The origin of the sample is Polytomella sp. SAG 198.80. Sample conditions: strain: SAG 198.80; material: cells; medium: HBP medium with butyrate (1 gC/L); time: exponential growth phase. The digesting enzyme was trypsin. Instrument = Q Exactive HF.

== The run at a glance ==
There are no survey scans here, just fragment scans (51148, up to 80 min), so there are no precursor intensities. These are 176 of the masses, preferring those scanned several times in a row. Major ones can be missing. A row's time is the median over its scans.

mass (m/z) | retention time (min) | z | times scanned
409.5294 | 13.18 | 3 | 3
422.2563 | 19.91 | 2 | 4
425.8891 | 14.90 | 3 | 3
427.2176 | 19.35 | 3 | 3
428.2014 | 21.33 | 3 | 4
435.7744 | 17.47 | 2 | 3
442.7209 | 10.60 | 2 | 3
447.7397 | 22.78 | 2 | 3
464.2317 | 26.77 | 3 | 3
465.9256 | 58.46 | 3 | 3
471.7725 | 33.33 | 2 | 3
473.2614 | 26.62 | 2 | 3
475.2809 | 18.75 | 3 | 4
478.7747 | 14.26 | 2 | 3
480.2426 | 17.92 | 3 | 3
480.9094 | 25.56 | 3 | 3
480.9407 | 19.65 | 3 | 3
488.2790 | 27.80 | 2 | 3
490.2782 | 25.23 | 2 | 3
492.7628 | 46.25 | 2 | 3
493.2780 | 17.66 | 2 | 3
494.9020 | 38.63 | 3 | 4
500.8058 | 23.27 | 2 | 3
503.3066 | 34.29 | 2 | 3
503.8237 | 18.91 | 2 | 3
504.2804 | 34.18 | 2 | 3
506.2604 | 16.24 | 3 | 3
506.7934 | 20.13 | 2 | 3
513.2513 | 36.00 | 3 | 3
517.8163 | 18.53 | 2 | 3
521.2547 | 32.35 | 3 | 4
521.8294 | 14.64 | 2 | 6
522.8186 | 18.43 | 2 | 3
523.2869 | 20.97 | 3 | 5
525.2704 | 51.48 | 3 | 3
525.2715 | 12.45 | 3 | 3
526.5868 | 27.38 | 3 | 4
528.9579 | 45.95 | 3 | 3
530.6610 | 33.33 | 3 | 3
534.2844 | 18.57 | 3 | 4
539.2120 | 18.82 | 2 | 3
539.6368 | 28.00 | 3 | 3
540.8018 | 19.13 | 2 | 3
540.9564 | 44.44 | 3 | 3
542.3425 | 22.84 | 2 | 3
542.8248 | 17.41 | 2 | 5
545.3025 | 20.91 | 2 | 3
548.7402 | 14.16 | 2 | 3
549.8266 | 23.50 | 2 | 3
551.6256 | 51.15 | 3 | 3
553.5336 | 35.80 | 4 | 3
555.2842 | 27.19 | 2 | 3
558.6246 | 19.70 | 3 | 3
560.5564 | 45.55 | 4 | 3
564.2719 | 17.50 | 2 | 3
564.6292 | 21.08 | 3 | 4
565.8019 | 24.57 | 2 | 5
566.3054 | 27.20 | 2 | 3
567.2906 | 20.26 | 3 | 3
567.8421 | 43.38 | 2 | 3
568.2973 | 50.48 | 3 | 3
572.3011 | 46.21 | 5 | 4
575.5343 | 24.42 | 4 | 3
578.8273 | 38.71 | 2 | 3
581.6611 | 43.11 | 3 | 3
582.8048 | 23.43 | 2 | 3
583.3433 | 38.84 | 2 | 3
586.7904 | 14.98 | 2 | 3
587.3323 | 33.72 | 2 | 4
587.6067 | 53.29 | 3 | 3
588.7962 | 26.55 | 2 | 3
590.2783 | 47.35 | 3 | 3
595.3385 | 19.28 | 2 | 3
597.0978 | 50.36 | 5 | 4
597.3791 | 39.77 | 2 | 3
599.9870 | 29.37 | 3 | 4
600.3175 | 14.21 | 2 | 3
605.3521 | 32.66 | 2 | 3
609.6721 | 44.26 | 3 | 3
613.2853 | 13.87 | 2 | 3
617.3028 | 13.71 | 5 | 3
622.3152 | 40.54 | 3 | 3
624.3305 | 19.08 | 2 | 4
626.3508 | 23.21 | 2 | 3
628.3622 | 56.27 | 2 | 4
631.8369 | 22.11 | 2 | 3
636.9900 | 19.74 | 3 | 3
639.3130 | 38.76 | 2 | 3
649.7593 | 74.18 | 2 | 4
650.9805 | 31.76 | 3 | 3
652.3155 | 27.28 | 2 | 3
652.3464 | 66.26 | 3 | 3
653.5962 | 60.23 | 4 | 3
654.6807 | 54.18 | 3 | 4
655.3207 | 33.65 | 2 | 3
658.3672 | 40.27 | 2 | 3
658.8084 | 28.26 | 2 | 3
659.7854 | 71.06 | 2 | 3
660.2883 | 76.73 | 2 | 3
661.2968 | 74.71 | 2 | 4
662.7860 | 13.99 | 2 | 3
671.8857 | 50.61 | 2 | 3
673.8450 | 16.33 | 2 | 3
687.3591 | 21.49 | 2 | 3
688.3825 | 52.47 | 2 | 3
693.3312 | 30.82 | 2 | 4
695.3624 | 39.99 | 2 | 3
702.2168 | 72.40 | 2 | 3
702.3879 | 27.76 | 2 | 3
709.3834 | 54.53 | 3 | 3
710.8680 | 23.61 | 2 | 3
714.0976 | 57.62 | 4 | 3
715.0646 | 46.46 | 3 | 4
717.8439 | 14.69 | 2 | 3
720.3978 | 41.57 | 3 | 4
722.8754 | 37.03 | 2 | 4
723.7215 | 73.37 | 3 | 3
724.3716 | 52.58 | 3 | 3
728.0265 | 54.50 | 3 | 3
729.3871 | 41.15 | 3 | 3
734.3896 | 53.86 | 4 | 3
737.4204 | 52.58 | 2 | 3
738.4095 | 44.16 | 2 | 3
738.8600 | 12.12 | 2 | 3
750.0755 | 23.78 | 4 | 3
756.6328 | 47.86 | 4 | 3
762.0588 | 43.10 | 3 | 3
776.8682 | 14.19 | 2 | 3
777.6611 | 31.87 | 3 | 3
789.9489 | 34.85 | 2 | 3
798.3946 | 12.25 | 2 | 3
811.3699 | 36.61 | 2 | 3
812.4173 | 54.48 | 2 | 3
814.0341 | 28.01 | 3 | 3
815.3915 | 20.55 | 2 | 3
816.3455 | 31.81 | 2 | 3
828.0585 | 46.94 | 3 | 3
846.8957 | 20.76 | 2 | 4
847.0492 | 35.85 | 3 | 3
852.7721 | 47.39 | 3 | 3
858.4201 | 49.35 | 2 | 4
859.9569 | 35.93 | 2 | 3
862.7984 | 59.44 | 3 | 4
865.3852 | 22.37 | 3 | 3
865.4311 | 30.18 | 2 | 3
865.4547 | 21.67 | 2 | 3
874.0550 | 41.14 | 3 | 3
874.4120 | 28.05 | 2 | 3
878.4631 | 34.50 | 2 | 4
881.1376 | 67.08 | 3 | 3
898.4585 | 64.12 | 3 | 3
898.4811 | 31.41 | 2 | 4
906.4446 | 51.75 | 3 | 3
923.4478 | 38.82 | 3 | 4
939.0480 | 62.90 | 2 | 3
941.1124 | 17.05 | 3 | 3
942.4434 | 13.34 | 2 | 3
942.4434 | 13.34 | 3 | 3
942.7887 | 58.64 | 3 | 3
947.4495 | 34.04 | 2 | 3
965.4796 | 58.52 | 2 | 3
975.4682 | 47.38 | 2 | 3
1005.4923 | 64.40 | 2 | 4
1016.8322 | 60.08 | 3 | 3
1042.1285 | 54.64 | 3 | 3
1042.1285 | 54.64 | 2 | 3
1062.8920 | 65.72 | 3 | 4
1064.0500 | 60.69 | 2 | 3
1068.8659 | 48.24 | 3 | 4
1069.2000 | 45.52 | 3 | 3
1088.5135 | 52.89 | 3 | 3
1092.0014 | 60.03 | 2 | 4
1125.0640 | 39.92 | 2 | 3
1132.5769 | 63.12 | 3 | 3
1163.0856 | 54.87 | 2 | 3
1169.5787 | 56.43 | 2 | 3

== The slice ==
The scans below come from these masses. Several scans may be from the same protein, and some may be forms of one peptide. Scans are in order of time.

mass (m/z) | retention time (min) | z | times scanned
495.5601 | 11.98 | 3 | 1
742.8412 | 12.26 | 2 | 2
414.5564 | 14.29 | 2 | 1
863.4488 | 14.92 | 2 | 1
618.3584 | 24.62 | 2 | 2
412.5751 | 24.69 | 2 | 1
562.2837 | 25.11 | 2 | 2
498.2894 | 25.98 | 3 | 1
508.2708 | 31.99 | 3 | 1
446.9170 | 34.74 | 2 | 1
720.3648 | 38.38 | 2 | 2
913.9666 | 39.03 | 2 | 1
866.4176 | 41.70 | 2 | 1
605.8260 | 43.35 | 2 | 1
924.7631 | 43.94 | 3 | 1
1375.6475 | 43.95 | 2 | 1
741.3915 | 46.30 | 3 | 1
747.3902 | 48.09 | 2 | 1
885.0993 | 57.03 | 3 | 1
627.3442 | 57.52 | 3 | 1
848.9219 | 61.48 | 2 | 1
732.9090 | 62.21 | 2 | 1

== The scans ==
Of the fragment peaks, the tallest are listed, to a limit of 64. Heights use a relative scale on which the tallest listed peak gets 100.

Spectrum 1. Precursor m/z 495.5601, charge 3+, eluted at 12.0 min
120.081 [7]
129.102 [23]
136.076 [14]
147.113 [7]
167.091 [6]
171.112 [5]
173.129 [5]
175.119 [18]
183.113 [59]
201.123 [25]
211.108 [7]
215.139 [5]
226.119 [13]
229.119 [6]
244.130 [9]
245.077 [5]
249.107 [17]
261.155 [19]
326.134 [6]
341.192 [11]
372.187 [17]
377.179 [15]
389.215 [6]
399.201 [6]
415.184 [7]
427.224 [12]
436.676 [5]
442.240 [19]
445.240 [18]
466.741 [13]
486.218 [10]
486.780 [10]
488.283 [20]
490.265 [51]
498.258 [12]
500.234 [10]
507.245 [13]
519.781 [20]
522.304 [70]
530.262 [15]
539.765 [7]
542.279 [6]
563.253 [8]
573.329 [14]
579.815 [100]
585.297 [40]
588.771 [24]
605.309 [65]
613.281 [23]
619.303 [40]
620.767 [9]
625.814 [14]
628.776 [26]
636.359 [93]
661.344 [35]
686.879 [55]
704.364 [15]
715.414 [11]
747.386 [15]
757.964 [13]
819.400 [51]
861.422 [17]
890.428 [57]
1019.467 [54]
Interpreted peaks: y1+ +R at 175.119, y3+ +SD at 377.179, y4+ +L at 490.265, y5+ +E at 619.303, y6+ +K at 747.386, y8++ +AN at 466.741, imm. F at 120.081
Possible peptides:
1. M(+15.99)EFEANKELSDR (confidence 90%)

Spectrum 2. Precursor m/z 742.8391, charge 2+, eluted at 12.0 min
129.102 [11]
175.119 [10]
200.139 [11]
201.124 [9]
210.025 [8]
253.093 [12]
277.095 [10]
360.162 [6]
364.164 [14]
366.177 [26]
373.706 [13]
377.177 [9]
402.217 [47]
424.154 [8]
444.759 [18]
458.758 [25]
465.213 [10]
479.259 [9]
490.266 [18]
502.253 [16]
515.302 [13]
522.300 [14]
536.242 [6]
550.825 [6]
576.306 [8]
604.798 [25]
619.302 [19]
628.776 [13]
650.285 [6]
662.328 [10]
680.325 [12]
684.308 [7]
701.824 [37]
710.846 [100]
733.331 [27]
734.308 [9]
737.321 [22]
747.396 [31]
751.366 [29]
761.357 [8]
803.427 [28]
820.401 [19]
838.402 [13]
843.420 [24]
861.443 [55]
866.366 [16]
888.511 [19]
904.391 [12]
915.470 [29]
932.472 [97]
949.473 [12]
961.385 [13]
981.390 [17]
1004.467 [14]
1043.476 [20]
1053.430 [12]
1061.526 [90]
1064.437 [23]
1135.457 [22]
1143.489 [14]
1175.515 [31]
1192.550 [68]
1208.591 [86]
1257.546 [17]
Same neutral mass as scan 1, in a different charge state and at about the same time. The peaks in common include scan 1's y1+, y3+, y4+, y5+ and y6+.
Interpreted peaks: y1+ +R at 175.119, y3+ +SD at 377.177, y4+ +L at 490.266, y5+ +E at 619.302, y6+ +K at 747.396, y7+ +N at 861.443, y8+ +A at 932.472, y9+ +E at 1061.526, y10+ +F at 1208.591, y10++ at 604.798, b3+ +M(+15.99)EF at 424.154, b7+ at 866.366, y7-H2O+ at 843.420, y8-NH3+ at 915.470
Possible peptides:
1. M(+15.99)EFEANKELSDR (confidence 99%)

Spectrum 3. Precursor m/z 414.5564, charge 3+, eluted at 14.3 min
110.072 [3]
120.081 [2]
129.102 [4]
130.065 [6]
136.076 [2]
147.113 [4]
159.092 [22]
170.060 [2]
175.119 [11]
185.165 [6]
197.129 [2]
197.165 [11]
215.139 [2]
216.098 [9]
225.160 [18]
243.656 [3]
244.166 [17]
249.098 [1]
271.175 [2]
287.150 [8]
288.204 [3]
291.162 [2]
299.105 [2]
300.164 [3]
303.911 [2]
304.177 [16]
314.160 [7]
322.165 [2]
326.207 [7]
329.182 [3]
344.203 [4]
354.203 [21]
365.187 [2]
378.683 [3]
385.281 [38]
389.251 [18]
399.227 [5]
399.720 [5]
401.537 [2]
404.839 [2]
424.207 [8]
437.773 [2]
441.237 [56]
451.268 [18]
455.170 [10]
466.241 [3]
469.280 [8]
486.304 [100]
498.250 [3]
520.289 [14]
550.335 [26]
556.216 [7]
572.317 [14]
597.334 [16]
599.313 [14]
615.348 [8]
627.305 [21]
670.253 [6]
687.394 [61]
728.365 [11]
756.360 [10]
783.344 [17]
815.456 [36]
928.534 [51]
Interpreted peaks: y1+ +R at 175.119, y2+ +I at 288.204, y3+ +T at 389.251, y4+ +P at 486.304, y4++ at 243.656, y5+ +E at 615.348, b2+ +FR at 304.177, b3+ +H at 441.237, b4++ +W at 314.160, b5+ +E at 756.360, b5++ at 378.683, y2-NH3+ at 271.175, y4-NH3+ at 469.280, y5-H2O+ at 597.334, b2-NH3+ at 287.150, b3-NH3+ at 424.207, a5+ at 728.365, internal TI-H2O at 197.129, internal TI at 215.139, imm. H at 110.072, imm. F at 120.081, imm. W at 159.092
Possible peptides:
1. FRHWEPTIR (confidence 99%)

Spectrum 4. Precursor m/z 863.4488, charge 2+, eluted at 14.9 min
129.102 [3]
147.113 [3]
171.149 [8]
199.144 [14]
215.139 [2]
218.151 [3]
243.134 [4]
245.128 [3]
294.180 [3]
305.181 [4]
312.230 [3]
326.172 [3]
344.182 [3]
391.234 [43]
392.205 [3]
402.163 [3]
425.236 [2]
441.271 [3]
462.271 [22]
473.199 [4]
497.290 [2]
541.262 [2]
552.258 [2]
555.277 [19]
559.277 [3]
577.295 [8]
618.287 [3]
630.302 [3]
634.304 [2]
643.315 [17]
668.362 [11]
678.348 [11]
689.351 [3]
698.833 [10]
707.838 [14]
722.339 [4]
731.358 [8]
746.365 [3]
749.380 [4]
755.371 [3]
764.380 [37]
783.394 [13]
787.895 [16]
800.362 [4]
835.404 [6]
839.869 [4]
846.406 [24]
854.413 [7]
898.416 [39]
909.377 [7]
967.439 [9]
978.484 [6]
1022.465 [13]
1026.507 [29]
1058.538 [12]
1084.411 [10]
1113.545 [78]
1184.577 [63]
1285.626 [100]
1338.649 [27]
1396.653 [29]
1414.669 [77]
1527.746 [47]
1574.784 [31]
Interpreted peaks: y1+ +K at 147.113, y2+ +A at 218.151, y3+ +S at 305.181, y5+ +YS at 555.277, y6+ +I at 668.362, y7+ +D at 783.394, y8+ +D at 898.416, y9+ +K at 1026.507, y10+ +S at 1113.545, y11+ +A at 1184.577, y12+ +T at 1285.626, y12++ at 643.315, y13+ +E at 1414.669, y13++ at 707.838, y14+ +I at 1527.746, y14++ at 764.380, b2+ +VV at 199.144, b3+ +I at 312.230, b4+ +E at 441.271, b10+ at 1058.538, y1-H2O+ at 129.102, y13-H2O+ at 1396.653, y13-H2O++ at 698.833, y14-H2O++ at 755.371, b14-NH3++ at 746.365, a2+ at 171.149, internal IE-CO at 215.139, internal IE at 243.134, internal IET-H2O at 326.172, internal IET at 344.182
Possible peptides:
1. VVIETASKDDIYSSAK (confidence 99%)

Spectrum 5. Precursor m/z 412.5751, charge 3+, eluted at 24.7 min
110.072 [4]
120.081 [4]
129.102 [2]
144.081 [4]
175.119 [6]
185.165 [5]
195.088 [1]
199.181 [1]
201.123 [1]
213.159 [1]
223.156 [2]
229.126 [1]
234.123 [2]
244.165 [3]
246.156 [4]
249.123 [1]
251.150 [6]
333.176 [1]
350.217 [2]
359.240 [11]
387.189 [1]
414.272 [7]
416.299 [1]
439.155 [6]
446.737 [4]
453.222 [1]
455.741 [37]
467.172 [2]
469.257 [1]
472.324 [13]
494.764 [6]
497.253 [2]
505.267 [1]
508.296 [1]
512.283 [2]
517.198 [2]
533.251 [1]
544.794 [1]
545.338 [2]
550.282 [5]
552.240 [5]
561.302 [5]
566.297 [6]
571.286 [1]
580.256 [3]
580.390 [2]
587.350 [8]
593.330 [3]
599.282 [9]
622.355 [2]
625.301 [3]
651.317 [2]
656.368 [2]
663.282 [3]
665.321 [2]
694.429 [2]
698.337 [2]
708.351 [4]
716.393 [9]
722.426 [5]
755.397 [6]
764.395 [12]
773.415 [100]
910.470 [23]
Interpreted peaks: y1+ +R at 175.119, y2+ +A at 246.156, y3+ +L at 359.240, y4+ +L at 472.324, y5+ +D at 587.350, y6+ +E at 716.393, y7+ +G at 773.415, y8+ +H at 910.470, y8++ at 455.741, y9++ +L at 512.283, b2+ +LV at 213.159, b7+ at 764.395, y7-H2O+ at 755.397, y8-H2O++ at 446.737, a2+ at 185.165, internal HG at 195.088, internal LH-CO at 223.156, internal LH at 251.150, internal VLH at 350.217, internal HGED at 439.155, imm. H at 110.072
Possible peptides:
1. LVLHGEDLLAR (confidence 99%)

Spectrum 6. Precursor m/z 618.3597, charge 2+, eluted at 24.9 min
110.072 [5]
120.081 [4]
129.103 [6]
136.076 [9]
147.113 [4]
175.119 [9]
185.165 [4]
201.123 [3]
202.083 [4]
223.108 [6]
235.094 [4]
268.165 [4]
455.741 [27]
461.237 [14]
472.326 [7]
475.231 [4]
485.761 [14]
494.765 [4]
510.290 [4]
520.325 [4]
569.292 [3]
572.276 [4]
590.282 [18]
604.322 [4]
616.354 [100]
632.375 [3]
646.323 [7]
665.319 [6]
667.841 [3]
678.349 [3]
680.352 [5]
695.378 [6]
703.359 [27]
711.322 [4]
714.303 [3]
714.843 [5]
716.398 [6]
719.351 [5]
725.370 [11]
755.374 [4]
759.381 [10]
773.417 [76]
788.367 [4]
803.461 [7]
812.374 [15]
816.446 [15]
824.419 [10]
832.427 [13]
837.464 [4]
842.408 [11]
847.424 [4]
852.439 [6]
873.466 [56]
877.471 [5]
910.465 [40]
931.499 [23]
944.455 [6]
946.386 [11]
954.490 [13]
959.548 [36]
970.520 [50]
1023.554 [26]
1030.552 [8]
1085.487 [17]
Same neutral mass as scan 5, at another charge and at about the same time. Shared peaks include scan 5's y1+, y4+, y6+, y7+, y8+ and y8++.
Interpreted peaks: y1+ +R at 175.119, y4+ +LLA at 472.326, y6+ +ED at 716.398, y7+ +G at 773.417, y8+ +H at 910.465, y8++ at 455.741, y9+ +L at 1023.554, b5+ at 520.325, b8+ +EDL at 877.471, a2+ at 185.165, imm. H at 110.072
Possible peptides:
1. LVLHGEDLLAR (confidence 99%)

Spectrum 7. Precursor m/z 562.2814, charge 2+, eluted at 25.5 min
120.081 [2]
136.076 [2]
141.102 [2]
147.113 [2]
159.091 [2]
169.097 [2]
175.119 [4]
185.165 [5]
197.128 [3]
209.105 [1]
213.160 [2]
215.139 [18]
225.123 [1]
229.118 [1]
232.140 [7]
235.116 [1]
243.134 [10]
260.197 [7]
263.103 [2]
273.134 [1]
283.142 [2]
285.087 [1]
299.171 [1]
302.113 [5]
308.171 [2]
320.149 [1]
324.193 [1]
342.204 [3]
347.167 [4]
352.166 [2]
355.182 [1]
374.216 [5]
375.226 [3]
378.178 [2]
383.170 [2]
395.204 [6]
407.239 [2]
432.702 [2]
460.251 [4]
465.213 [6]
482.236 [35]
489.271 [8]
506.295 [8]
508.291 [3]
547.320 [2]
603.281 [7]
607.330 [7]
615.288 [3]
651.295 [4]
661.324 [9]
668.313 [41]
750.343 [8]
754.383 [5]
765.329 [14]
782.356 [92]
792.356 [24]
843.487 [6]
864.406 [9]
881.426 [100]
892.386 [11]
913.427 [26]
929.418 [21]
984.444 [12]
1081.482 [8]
Interpreted peaks: y1+ +R at 175.119, y2+ +G at 232.140, y3+ +Y at 395.204, y4+ +S at 482.236, y5+ +W at 668.313, y6+ +N at 782.356, y7+ +V at 881.426, b2+ +EI at 243.134, b3+ +V at 342.204, y3-NH3+ at 378.178, y4-NH3+ at 465.213, y6-NH3+ at 765.329, y6-NH3++ at 383.170, y7-NH3+ at 864.406, y7-NH3++ at 432.702, b2-H2O+ at 225.123, b3-H2O+ at 324.193, a2+ at 215.139, internal IV-CO at 185.165, internal IV at 213.160, imm. Y at 136.076, imm. W at 159.091
Possible peptides:
1. EIVNWSYGR (confidence 99%)

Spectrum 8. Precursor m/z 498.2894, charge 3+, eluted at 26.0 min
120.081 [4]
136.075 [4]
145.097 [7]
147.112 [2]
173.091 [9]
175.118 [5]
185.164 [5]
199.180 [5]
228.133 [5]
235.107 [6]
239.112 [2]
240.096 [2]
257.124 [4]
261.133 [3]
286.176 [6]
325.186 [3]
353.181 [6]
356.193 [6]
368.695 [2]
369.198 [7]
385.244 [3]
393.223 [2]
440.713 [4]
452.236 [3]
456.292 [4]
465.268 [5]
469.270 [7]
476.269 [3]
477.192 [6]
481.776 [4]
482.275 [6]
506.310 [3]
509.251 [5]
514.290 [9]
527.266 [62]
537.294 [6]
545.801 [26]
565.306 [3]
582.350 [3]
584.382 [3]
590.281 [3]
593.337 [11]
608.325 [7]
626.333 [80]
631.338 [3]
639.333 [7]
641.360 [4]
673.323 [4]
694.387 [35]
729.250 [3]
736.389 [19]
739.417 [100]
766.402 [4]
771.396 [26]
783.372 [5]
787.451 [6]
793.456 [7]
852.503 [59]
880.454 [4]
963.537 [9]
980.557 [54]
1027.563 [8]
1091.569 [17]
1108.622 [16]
Interpreted peaks: y1+ +R at 175.118, y3+ +HG at 369.198, y5+ +GT at 527.266, y6+ +V at 626.333, y7+ +I at 739.417, y8+ +I at 852.503, y9+ +Q at 980.557, y10+ +Q at 1108.622, b2+ +TA at 173.091, b3+ +I at 286.176, b4+ +V at 385.244, b6+ +QQ at 641.360, y4-H2O+ at 452.236, y5-H2O+ at 509.251, y6-H2O+ at 608.325, y9-NH3+ at 963.537, y9-H2O++ at 481.776, y9-NH3++ at 482.275, y10-H2O++ at 545.801, a2+ at 145.097, internal VQ at 228.133, internal TH at 239.112, internal QQ at 257.124, internal VQQ at 356.193
Possible peptides:
1. TAIVQQIIVGTHGR (confidence 99%)

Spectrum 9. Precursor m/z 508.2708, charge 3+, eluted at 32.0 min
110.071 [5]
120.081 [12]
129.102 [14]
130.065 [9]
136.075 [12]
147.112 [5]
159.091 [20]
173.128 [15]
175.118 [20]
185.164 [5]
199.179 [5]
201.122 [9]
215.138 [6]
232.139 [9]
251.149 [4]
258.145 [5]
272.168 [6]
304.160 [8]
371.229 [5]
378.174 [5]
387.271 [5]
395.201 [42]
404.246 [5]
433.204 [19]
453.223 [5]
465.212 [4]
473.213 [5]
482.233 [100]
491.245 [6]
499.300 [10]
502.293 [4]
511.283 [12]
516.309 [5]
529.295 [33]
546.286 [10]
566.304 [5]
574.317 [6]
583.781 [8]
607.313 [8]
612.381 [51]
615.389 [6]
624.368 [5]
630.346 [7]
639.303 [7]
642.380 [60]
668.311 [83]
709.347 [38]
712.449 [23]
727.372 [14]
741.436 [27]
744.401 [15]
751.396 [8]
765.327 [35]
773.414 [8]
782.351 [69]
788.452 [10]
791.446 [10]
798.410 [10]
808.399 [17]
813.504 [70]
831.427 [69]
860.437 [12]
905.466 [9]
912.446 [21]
Relative to scan 7, this peptide measures about 399.24 Da heavier. Recurring here: scan 7's y1+, y2+, y3+, y4+, y5+ and y6+. Shifted by that mass: scan 7's b2+ to 642.380 (b6+ here).
Interpreted peaks: y1+ +R at 175.118, y2+ +G at 232.139, y3+ +Y at 395.201, y4+ +S at 482.233, y5+ +W at 668.311, y6+ +N at 782.351, b5+ at 529.295, b6+ +I at 642.380, b7++ +V at 371.229, y3-NH3+ at 378.174, y4-NH3+ at 465.212, y6-NH3+ at 765.327, b5-H2O+ at 511.283, b6-H2O+ at 624.368, internal KE at 258.145, imm. Y at 136.075, imm. W at 159.091
Possible peptides:
1. TGLKEIVNWSYGR (confidence 99%)

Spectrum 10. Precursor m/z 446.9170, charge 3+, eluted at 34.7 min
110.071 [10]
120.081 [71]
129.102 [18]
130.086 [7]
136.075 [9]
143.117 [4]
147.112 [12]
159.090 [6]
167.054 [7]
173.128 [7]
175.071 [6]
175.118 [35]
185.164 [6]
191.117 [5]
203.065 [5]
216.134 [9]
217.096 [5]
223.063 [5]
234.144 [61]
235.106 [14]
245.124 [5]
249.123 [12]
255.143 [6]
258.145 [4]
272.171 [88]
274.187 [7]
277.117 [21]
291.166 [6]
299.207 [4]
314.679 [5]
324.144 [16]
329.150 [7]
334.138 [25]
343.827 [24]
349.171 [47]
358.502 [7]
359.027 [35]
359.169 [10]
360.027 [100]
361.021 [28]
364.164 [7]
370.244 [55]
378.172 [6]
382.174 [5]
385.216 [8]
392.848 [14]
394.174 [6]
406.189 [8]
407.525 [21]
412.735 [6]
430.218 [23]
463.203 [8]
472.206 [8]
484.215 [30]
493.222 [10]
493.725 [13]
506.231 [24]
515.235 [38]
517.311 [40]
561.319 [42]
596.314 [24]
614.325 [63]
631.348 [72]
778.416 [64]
Interpreted peaks: y1+ +K at 147.112, y2+ +S at 234.144, y3+ +D at 349.171, y5+ +IV at 561.319, b3+ +KGI at 299.207, b4+ +A at 370.244, b5+ +F at 517.311, b6+ +N at 631.348, b7+ +F at 778.416, y1-H2O+ at 129.102, y1-NH3+ at 130.086, y2-H2O+ at 216.134, b6-NH3+ at 614.325, internal DS-CO at 175.071, internal DS at 203.065, imm. F at 120.081
Possible peptides:
1. KGIAFNFIVDSK (confidence 99%)

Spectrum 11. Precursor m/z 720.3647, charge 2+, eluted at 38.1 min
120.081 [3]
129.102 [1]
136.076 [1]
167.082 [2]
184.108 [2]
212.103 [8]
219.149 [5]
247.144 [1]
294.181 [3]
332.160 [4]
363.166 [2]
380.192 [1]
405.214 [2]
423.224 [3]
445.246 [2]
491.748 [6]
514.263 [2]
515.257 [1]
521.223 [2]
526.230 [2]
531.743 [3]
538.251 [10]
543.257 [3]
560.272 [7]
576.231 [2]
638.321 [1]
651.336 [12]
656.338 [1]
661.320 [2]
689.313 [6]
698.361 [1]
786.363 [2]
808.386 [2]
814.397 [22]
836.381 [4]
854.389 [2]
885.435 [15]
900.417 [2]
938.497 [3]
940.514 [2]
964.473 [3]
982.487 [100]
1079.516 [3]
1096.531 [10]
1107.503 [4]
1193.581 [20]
Interpreted peaks: y2+ +FK at 294.181, y3+ +E at 423.224, y4+ +D at 538.251, y5+ +I at 651.336, y6+ +Y at 814.397, y7+ +A at 885.435, y8+ +P at 982.487, y8++ at 491.748, y9+ +N at 1096.531, y10+ +P at 1193.581, b2+ +FV at 247.144, y1-H2O+ at 129.102, y3-H2O+ at 405.214, y4-NH3+ at 521.223, y8-H2O+ at 964.473, y11-NH3++ at 638.321, a2+ at 219.149, internal PN-CO at 184.108, internal PN at 212.103, internal PAY at 332.160, internal PNPA at 380.192, internal PAYI at 445.246, internal PNPAY at 543.257, internal PAYID at 560.272, internal PNPAYI at 656.338, internal PAYIDE at 689.313, imm. F at 120.081, imm. Y at 136.076
Possible peptides:
1. FVPNPAYIDEFK (confidence 99%)

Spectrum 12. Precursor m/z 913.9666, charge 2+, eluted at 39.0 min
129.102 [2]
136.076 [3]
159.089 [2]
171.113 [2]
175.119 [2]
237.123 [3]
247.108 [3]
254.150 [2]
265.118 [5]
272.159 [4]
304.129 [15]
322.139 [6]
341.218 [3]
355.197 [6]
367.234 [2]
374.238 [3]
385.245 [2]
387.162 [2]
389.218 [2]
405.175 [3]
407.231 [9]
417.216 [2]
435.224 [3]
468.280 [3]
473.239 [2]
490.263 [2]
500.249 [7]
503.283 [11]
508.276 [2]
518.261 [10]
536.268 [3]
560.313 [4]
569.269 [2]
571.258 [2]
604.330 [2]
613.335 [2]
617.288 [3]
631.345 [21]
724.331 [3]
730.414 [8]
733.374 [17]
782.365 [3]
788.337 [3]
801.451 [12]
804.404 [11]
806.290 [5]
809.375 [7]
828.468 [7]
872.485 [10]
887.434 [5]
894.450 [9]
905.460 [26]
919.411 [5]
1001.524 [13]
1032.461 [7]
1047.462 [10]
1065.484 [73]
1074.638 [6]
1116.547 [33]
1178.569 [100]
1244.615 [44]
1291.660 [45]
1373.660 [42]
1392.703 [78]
Interpreted peaks: y3+ +NIK at 374.238, y4+ +E at 503.283, y6+ +TE at 733.374, y7+ +A at 804.404, y8+ +T at 905.460, y9+ +C(+57.02) at 1065.484, y10+ +L at 1178.569, y11+ +I at 1291.660, y12+ +T at 1392.703, b2+ +YT at 265.118, b3+ +G at 322.139, b4+ +I at 435.224, b5+ +T at 536.268, y1-H2O+ at 129.102, y8-H2O+ at 887.434, y9-H2O+ at 1047.462, b2-H2O+ at 247.108, b3-H2O+ at 304.129, b4-H2O+ at 417.216, b5-H2O+ at 518.261, b6-H2O+ at 631.345, a2+ at 237.123, a4+ at 407.231, a5+ at 508.276, internal GI at 171.113, internal TGI-H2O at 254.150, internal TGI at 272.159, internal GITI at 385.245, imm. Y at 136.076
Possible peptides:
1. YTGITILC(+57.02)TATEENIK (confidence 99%)

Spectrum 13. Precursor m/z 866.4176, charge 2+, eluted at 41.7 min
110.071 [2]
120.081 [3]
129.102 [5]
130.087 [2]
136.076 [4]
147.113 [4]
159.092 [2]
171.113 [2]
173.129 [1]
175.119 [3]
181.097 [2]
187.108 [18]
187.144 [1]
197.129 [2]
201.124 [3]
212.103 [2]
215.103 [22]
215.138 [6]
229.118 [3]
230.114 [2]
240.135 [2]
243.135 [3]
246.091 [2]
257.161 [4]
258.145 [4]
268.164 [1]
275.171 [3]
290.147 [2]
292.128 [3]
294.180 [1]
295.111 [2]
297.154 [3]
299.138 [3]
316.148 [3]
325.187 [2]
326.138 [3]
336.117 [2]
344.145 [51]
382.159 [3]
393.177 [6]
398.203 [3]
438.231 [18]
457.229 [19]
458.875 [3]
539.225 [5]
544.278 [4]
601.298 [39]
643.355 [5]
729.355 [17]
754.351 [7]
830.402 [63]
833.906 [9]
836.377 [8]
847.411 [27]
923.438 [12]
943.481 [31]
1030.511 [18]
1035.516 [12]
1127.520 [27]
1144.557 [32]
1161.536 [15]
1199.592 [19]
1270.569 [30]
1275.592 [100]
Interpreted peaks: y1+ +K at 147.113, y2+ +Q at 275.171, y3+ +Y at 438.231, y4+ +Y at 601.298, y5+ +Q at 729.355, y6+ +T at 830.402, y7+ +I at 943.481, y8+ +S at 1030.511, y9+ +N at 1144.557, y10+ +M at 1275.592, b2+ +DV at 215.103, b3+ +E at 344.145, b4+ +I at 457.229, y1-H2O+ at 129.102, y1-NH3+ at 130.087, y2-H2O+ at 257.161, y2-NH3+ at 258.145, b3-H2O+ at 326.138, a2+ at 187.108, a3+ at 316.148, internal SI-CO at 173.129, internal IT-CO at 187.144, internal IT-H2O at 197.129, internal SI at 201.124, internal TQ-H2O at 212.103, internal IT at 215.138, internal VE at 229.118, internal TQ at 230.114, internal EI at 243.135, internal MN at 246.091, internal QY at 292.128, internal TQY at 393.177, imm. Y at 136.076
Possible peptides:
1. DVEIMNSITQYYQK (confidence 99%)

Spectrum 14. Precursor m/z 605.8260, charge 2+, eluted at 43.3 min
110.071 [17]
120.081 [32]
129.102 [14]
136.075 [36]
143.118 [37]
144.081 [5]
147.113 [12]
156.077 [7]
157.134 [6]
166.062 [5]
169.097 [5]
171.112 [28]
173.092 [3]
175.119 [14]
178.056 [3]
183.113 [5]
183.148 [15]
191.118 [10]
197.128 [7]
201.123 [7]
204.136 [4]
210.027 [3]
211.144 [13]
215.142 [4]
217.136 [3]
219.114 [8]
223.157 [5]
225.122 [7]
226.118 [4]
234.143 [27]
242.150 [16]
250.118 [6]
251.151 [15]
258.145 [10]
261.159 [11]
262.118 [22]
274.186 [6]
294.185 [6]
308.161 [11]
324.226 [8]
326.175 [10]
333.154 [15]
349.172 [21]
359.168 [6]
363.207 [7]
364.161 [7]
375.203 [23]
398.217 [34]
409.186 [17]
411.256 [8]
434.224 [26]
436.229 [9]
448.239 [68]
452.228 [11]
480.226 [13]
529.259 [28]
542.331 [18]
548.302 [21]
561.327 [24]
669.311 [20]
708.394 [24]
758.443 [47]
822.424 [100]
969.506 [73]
Compared with scan 10, the neutral mass is about 128.09 Da lighter. The peaks in common include scan 10's y1+, y2+, y3+ and y5+. Moved by the same mass: that scan's b3+ to 171.112 (b2+ here), b4+ to 242.150 (b3+ here).
Interpreted peaks: y1+ +K at 147.113, y2+ +S at 234.143, y3+ +D at 349.172, y4+ +V at 448.239, y5+ +I at 561.327, y6+ +F at 708.394, y7+ +N at 822.424, y8+ +F at 969.506, b2+ +GI at 171.112, b3+ +A at 242.150, y1-H2O+ at 129.102, a2+ at 143.118, internal AF-CO at 191.118, internal AF at 219.114, internal FI at 261.159, internal FN at 262.118, internal AFN at 333.154, internal NFI at 375.203, internal FNF at 409.186, internal AFNF at 480.226, imm. F at 120.081
Possible peptides:
1. GIAFNFIVDSK (confidence 99%)

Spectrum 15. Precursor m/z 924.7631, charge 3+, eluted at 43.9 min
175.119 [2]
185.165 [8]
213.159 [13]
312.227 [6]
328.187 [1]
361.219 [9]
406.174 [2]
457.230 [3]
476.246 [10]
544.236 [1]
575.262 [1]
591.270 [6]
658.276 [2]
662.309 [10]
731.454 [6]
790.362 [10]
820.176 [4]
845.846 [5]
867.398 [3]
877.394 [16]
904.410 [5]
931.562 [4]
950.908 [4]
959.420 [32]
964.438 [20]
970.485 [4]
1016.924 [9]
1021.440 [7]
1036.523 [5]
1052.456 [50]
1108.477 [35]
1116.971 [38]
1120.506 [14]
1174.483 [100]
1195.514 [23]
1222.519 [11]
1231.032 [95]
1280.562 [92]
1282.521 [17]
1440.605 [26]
Interpreted peaks: y1+ +R at 175.119, y3+ +SV at 361.219, y4+ +D at 476.246, y5+ +D at 591.270, y6+ +A at 662.309, y7+ +Q at 790.362, y8+ +S at 877.394, y9+ +S at 964.438, y11+ +GS at 1108.477, y12+ +S at 1195.514, y15+ +ASS at 1440.605, y17++ +LD(+21.98) at 845.846, y19++ +NI at 959.420, y20++ +D at 1016.924, y21++ +A at 1052.456, y22++ +E at 1116.971, y23++ +D at 1174.483, y24++ +L at 1231.032, y25++ +V at 1280.562, b2+ +VI at 213.159, b3+ +V at 312.227, y19-NH3++ at 950.908, y24-NH3++ at 1222.519, a2+ at 185.165, internal VLD at 328.187, internal VLDE at 457.230
Possible peptides:
1. VIVLDEADNILDASSSGSSSQADDSVR with a sodium ion in place of a proton (+21.982 Da); the site is not settled (confidence 90%)

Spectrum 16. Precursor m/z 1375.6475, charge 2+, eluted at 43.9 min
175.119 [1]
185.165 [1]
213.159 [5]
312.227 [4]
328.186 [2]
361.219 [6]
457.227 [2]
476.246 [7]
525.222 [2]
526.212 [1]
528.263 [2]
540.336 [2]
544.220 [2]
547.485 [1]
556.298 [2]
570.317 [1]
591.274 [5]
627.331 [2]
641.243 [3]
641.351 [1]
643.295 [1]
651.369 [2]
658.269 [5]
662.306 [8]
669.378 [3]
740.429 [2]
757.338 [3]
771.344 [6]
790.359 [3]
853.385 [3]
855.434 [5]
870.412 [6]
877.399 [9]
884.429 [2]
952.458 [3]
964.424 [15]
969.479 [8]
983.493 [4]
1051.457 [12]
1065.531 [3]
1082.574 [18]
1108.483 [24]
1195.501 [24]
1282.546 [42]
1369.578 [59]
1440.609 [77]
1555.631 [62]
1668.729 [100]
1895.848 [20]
Against scan 15, the neutral mass is about 21.99 Da lighter. Shared peaks include scan 15's y5+, y6+, y7+, y8+, y9+, y11+, y12+ and y15+.
Interpreted peaks: y1+ +R at 175.119, y3+ +SV at 361.219, y4+ +D at 476.246, y5+ +D at 591.274, y6+ +A at 662.306, y7+ +Q at 790.359, y8+ +S at 877.399, y9+ +S at 964.424, y10+ +S at 1051.457, y11+ +G at 1108.483, y12+ +S at 1195.501, y13+ +S at 1282.546, y14+ +S at 1369.578, y15+ +A at 1440.609, y16+ +D at 1555.631, y17+ +L at 1668.729, y19+ +NI at 1895.848, b2+ +VI at 213.159, b3+ +V at 312.227, b5+ +LD at 540.336, b6+ +E at 669.378, b7+ +A at 740.429, b8+ +D at 855.434, b9+ +N at 969.479, b10+ +I at 1082.574, b6-H2O+ at 651.369, b9-NH3+ at 952.458, b10-NH3+ at 1065.531, a2+ at 185.165, internal VLD at 328.186, internal VLDE at 457.227
Possible peptides:
1. VIVLDEADNILDASSSGSSSQADDSVR (confidence 99%)

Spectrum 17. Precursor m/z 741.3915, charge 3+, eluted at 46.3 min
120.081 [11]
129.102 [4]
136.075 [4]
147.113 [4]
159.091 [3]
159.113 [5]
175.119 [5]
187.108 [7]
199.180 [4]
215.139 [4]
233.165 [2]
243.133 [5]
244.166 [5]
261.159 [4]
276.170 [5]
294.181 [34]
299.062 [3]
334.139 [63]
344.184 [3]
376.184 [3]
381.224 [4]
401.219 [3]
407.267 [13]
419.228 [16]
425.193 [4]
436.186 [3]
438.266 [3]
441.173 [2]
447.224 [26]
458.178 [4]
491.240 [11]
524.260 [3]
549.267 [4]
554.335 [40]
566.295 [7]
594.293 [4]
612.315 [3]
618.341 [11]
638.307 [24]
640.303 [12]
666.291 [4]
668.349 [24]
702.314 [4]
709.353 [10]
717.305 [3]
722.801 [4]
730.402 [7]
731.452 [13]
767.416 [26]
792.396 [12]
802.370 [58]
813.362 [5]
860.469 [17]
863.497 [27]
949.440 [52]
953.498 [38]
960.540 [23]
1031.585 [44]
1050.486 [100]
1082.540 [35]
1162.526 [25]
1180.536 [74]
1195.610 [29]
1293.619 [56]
Interpreted peaks: y1+ +K at 147.113, y2+ +P at 244.166, y3+ +H at 381.224, y5+ +TW at 668.349, y6+ +V at 767.416, y7+ +W at 953.498, y8+ +E at 1082.540, y1-H2O+ at 129.102, b4-H2O+ at 438.266, a2+ at 199.180, imm. W at 159.091
Possible peptides:
1. LLQTLEGSGGAIEWVTWHPK (confidence 90%)

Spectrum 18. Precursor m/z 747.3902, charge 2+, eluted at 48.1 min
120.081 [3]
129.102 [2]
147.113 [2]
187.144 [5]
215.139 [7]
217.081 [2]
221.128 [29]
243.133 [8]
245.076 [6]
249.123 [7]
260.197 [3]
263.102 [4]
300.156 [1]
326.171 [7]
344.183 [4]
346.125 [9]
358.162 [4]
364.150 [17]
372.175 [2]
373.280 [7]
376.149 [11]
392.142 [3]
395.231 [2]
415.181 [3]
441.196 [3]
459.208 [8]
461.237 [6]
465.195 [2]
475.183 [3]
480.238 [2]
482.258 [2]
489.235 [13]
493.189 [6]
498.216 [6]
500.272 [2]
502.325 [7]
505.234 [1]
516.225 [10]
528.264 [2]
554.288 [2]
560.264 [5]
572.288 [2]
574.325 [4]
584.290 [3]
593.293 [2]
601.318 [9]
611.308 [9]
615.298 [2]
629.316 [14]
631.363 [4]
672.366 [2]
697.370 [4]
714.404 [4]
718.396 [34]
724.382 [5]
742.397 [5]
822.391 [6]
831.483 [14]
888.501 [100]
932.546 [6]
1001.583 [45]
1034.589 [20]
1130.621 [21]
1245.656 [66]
Interpreted peaks: y1+ +K at 147.113, y2+ +L at 260.197, y3+ +L at 373.280, y4+ +E at 502.325, y5+ +E at 631.363, y6+ +S at 718.396, y7+ +L at 831.483, y8+ +G at 888.501, y9+ +L at 1001.583, y10+ +E at 1130.621, y11+ +D at 1245.656, b2+ +TF at 249.123, b3+ +D at 364.150, b4+ +E at 493.189, y1-H2O+ at 129.102, b4-H2O+ at 475.183, a2+ at 221.128, a4+ at 465.195, internal EL-CO at 215.139, internal SE at 217.081, internal EL at 243.133, internal DE at 245.076, internal FD at 263.102, internal ELG at 300.156, internal SEE at 346.125, internal DEL at 358.162, internal EEL at 372.175, internal FDE at 392.142, internal DELG at 415.181, internal LSEE at 459.208, imm. F at 120.081
Possible peptides:
1. TFDELGLSEELLK (confidence 99%)

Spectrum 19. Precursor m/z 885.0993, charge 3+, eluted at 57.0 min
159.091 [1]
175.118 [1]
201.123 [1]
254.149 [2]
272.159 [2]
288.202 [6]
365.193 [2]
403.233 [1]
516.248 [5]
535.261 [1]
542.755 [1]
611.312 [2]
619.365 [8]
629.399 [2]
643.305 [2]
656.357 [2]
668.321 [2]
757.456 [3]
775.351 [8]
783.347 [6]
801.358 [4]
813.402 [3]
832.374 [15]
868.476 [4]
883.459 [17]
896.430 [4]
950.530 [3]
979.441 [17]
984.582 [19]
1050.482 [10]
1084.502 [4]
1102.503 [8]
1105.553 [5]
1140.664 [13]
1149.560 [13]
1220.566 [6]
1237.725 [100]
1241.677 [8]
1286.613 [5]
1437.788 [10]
Interpreted peaks: y1+ +R at 175.118, y7+ at 775.351, y8+ +G at 832.374, y9+ +F at 979.441, y10+ +A at 1050.482, y11+ +V at 1149.560, y12+ +A at 1220.566, b2+ +SI at 201.123, b3+ +A at 272.159, b3-H2O+ at 254.149, imm. W at 159.091
Possible peptides:
1. SIAIFESAPTETWAVAFGPSTEEGR (confidence 90%)

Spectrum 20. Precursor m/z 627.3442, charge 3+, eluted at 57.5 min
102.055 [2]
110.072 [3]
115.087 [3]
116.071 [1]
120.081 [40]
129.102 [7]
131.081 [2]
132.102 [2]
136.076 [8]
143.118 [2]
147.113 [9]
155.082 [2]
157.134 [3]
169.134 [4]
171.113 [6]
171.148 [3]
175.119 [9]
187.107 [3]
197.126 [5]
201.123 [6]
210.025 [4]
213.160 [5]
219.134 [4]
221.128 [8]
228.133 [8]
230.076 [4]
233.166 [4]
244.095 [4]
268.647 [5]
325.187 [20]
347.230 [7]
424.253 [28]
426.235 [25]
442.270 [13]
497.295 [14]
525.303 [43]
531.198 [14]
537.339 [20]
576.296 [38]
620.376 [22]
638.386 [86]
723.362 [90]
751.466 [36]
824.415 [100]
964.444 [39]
Interpreted peaks: y1+ +K at 147.113, y3+ +TV at 347.230, y5+ +ND at 576.296, y6+ +F at 723.362, y7+ +T at 824.415, b4+ at 426.235, b5+ +V at 525.303, b6+ +L at 638.386, b7+ +L at 751.466, y1-H2O+ at 129.102, b6-H2O+ at 620.376, a2+ at 171.113, internal PV-CO at 169.134, internal PV at 197.126, internal TV at 201.123, internal VL at 213.160, internal VQ at 228.133, internal ND at 230.076, internal PVQ at 325.187, internal PVQV at 424.253, internal PVQVL at 537.339, imm. F at 120.081
Possible peptides:
1. TPVQVLLFSATFNDTVK (confidence 98%)

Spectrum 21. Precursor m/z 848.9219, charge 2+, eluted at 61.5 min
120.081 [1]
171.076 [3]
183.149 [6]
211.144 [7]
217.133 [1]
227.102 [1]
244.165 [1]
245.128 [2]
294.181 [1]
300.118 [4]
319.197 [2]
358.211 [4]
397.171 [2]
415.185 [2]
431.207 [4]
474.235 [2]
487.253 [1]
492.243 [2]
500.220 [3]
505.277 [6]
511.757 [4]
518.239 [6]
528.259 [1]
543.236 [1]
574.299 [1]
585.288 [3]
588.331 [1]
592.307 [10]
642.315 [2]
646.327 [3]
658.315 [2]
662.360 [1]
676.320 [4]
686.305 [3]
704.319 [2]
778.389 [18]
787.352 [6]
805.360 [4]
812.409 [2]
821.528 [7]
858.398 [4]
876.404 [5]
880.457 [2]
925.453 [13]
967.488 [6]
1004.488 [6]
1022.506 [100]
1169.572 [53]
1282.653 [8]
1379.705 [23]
Interpreted peaks: y3+ +TAK at 319.197, y4+ +W at 505.277, y5+ +S at 592.307, y6+ +W at 778.389, y7+ +F at 925.453, y8+ +P at 1022.506, y8++ at 511.757, y9+ +F at 1169.572, y9++ at 585.288, y10+ +I at 1282.653, y11+ +P at 1379.705, b4+ at 415.185, b5+ +I at 528.259, y5-H2O+ at 574.299, y8-H2O+ at 1004.488, b2-H2O+ at 171.076, b3-H2O+ at 300.118, b4-H2O+ at 397.171, internal PI-CO at 183.149, internal PI at 211.144, internal FP-CO at 217.133, internal EP at 227.102, internal FP at 245.128, internal PIF at 358.211, internal PFW at 431.207, internal EPIF at 487.253, internal PFWS at 518.239, internal PFWSW at 704.319, internal PFWSWT at 805.360, imm. F at 120.081
Possible peptides:
1. STEPIFPFWSWTAK (confidence 99%)

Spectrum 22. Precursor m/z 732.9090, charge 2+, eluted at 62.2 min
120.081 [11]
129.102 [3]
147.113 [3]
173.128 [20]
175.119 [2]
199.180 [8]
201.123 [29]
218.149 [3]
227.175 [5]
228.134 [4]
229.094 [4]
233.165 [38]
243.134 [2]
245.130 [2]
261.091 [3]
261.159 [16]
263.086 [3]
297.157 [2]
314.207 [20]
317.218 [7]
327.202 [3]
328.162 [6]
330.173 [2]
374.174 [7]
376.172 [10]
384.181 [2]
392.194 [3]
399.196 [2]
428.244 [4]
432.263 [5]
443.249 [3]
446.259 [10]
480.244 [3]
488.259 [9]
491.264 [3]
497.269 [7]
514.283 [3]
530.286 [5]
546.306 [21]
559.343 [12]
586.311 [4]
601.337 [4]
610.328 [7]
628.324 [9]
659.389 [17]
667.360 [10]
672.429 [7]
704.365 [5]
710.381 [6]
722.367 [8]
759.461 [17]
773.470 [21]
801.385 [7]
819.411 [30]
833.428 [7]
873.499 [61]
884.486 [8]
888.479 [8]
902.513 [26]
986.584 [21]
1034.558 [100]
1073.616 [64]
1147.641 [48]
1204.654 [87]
Interpreted peaks: y1+ +K at 147.113, y3+ +AV at 317.218, y4+ +E at 446.259, y5+ +L at 559.343, y6+ +L at 672.429, y7+ +S at 759.461, y8+ +N at 873.499, y9+ +I at 986.584, y10+ +S at 1073.616, y11+ +M at 1204.654, b2+ +FI at 261.159, b3+ +M at 392.194, y1-H2O+ at 129.102, y4-H2O+ at 428.244, a2+ at 233.165, internal SI-CO at 173.128, internal LL-CO at 199.180, internal SI at 201.123, internal LL at 227.175, internal IN at 228.134, internal LE at 243.134, internal IM at 245.130, internal SLL at 314.207, internal SLLE at 443.249, imm. F at 120.081
Possible peptides:
1. FIMSINSLLEAVK (confidence 99%)

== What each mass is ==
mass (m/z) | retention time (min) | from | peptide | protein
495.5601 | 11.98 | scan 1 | M(+15.99)EFEANKELSDR | NADH dehydrogenase [ubiquinone] 1 beta subcomplex subunit 9 (A0A7S0UJY7)
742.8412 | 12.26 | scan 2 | M(+15.99)EFEANKELSDR | NADH dehydrogenase [ubiquinone] 1 beta subcomplex subunit 9 (A0A7S0UJY7)
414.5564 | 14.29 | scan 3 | FRHWEPTIR | NADH dehydrogenase [ubiquinone] 1 beta subcomplex subunit 9 (A0A7S0UJY7)
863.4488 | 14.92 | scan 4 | VVIETASKDDIYSSAK | RNA helicase (A0A7S0YU80)
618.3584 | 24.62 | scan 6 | LVLHGEDLLAR | NADH dehydrogenase [ubiquinone] 1 beta subcomplex subunit 9 (A0A7S0UJY7)
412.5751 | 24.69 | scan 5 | LVLHGEDLLAR | NADH dehydrogenase [ubiquinone] 1 beta subcomplex subunit 9 (A0A7S0UJY7)
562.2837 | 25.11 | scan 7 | EIVNWSYGR | NADH dehydrogenase [ubiquinone] 1 beta subcomplex subunit 9 (A0A7S0UJY7)
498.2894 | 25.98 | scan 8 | TAIVQQIIVGTHGR | RNA helicase (A0A7S0YU80)
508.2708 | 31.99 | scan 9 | TGLKEIVNWSYGR | NADH dehydrogenase [ubiquinone] 1 beta subcomplex subunit 9 (A0A7S0UJY7)
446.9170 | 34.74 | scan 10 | KGIAFNFIVDSK | RNA helicase (A0A7S0YU80)
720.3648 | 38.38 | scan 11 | FVPNPAYIDEFK | NADH dehydrogenase [ubiquinone] 1 beta subcomplex subunit 9 (A0A7S0UJY7)
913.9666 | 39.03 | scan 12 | YTGITILC(+57.02)TATEENIK | RNA helicase (A0A7S0YU80)
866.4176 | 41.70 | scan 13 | DVEIMNSITQYYQK | RNA helicase (A0A7S0YU80)
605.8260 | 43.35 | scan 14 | GIAFNFIVDSK | RNA helicase (A0A7S0YU80)
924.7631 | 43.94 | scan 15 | VIVLDEADNILDASSSGSSSQADDSVR with a sodium ion in place of a proton (+21.982 Da); the site is not settled | RNA helicase (A0A7S0YU80)
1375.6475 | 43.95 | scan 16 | VIVLDEADNILDASSSGSSSQADDSVR | RNA helicase (A0A7S0YU80)
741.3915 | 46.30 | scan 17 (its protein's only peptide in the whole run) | LLQTLEGSGGAIEWVTWHPK | Anaphase-promoting complex subunit 4 WD40 domain-containing protein (A0A7S0YLM4) (rests on one peptide)
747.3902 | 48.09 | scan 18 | TFDELGLSEELLK | RNA helicase (A0A7S0YU80)
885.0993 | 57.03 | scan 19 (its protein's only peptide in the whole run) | SIAIFESAPTETWAVAFGPSTEEGR | Anaphase-promoting complex subunit 4 WD40 domain-containing protein (A0A7S0YU27) (rests on one peptide)
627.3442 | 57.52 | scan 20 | TPVQVLLFSATFNDTVK | RNA helicase (A0A7S0YU80)
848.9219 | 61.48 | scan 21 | STEPIFPFWSWTAK | Transmembrane protein 45B (A0A7S0UV12)
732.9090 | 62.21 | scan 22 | FIMSINSLLEAVK | Uncharacterized protein (A0A7S0V3E9)

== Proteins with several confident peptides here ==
- Scans 1, 2, 3, 5, 6, 7, 9 and 11: 6 peptides of NADH dehydrogenase [ubiquinone] 1 beta subcomplex subunit 9 (PPAR00522_LOCUS1245, A0A7S0UJY7, Polytomella parva). These scans cover residues 21-33, 45-56, 62-81 and 102-113 of its 121 residues.
- Scans 4, 8, 10, 12, 13, 14, 15, 16, 18 and 20: 9 peptides of RNA helicase (PPAR00522_LOCUS22734, A0A7S0YU80, Polytomella parva). These scans cover residues 29-57, 141-170, 187-213, 225-241 and 397-422 of its 451 residues.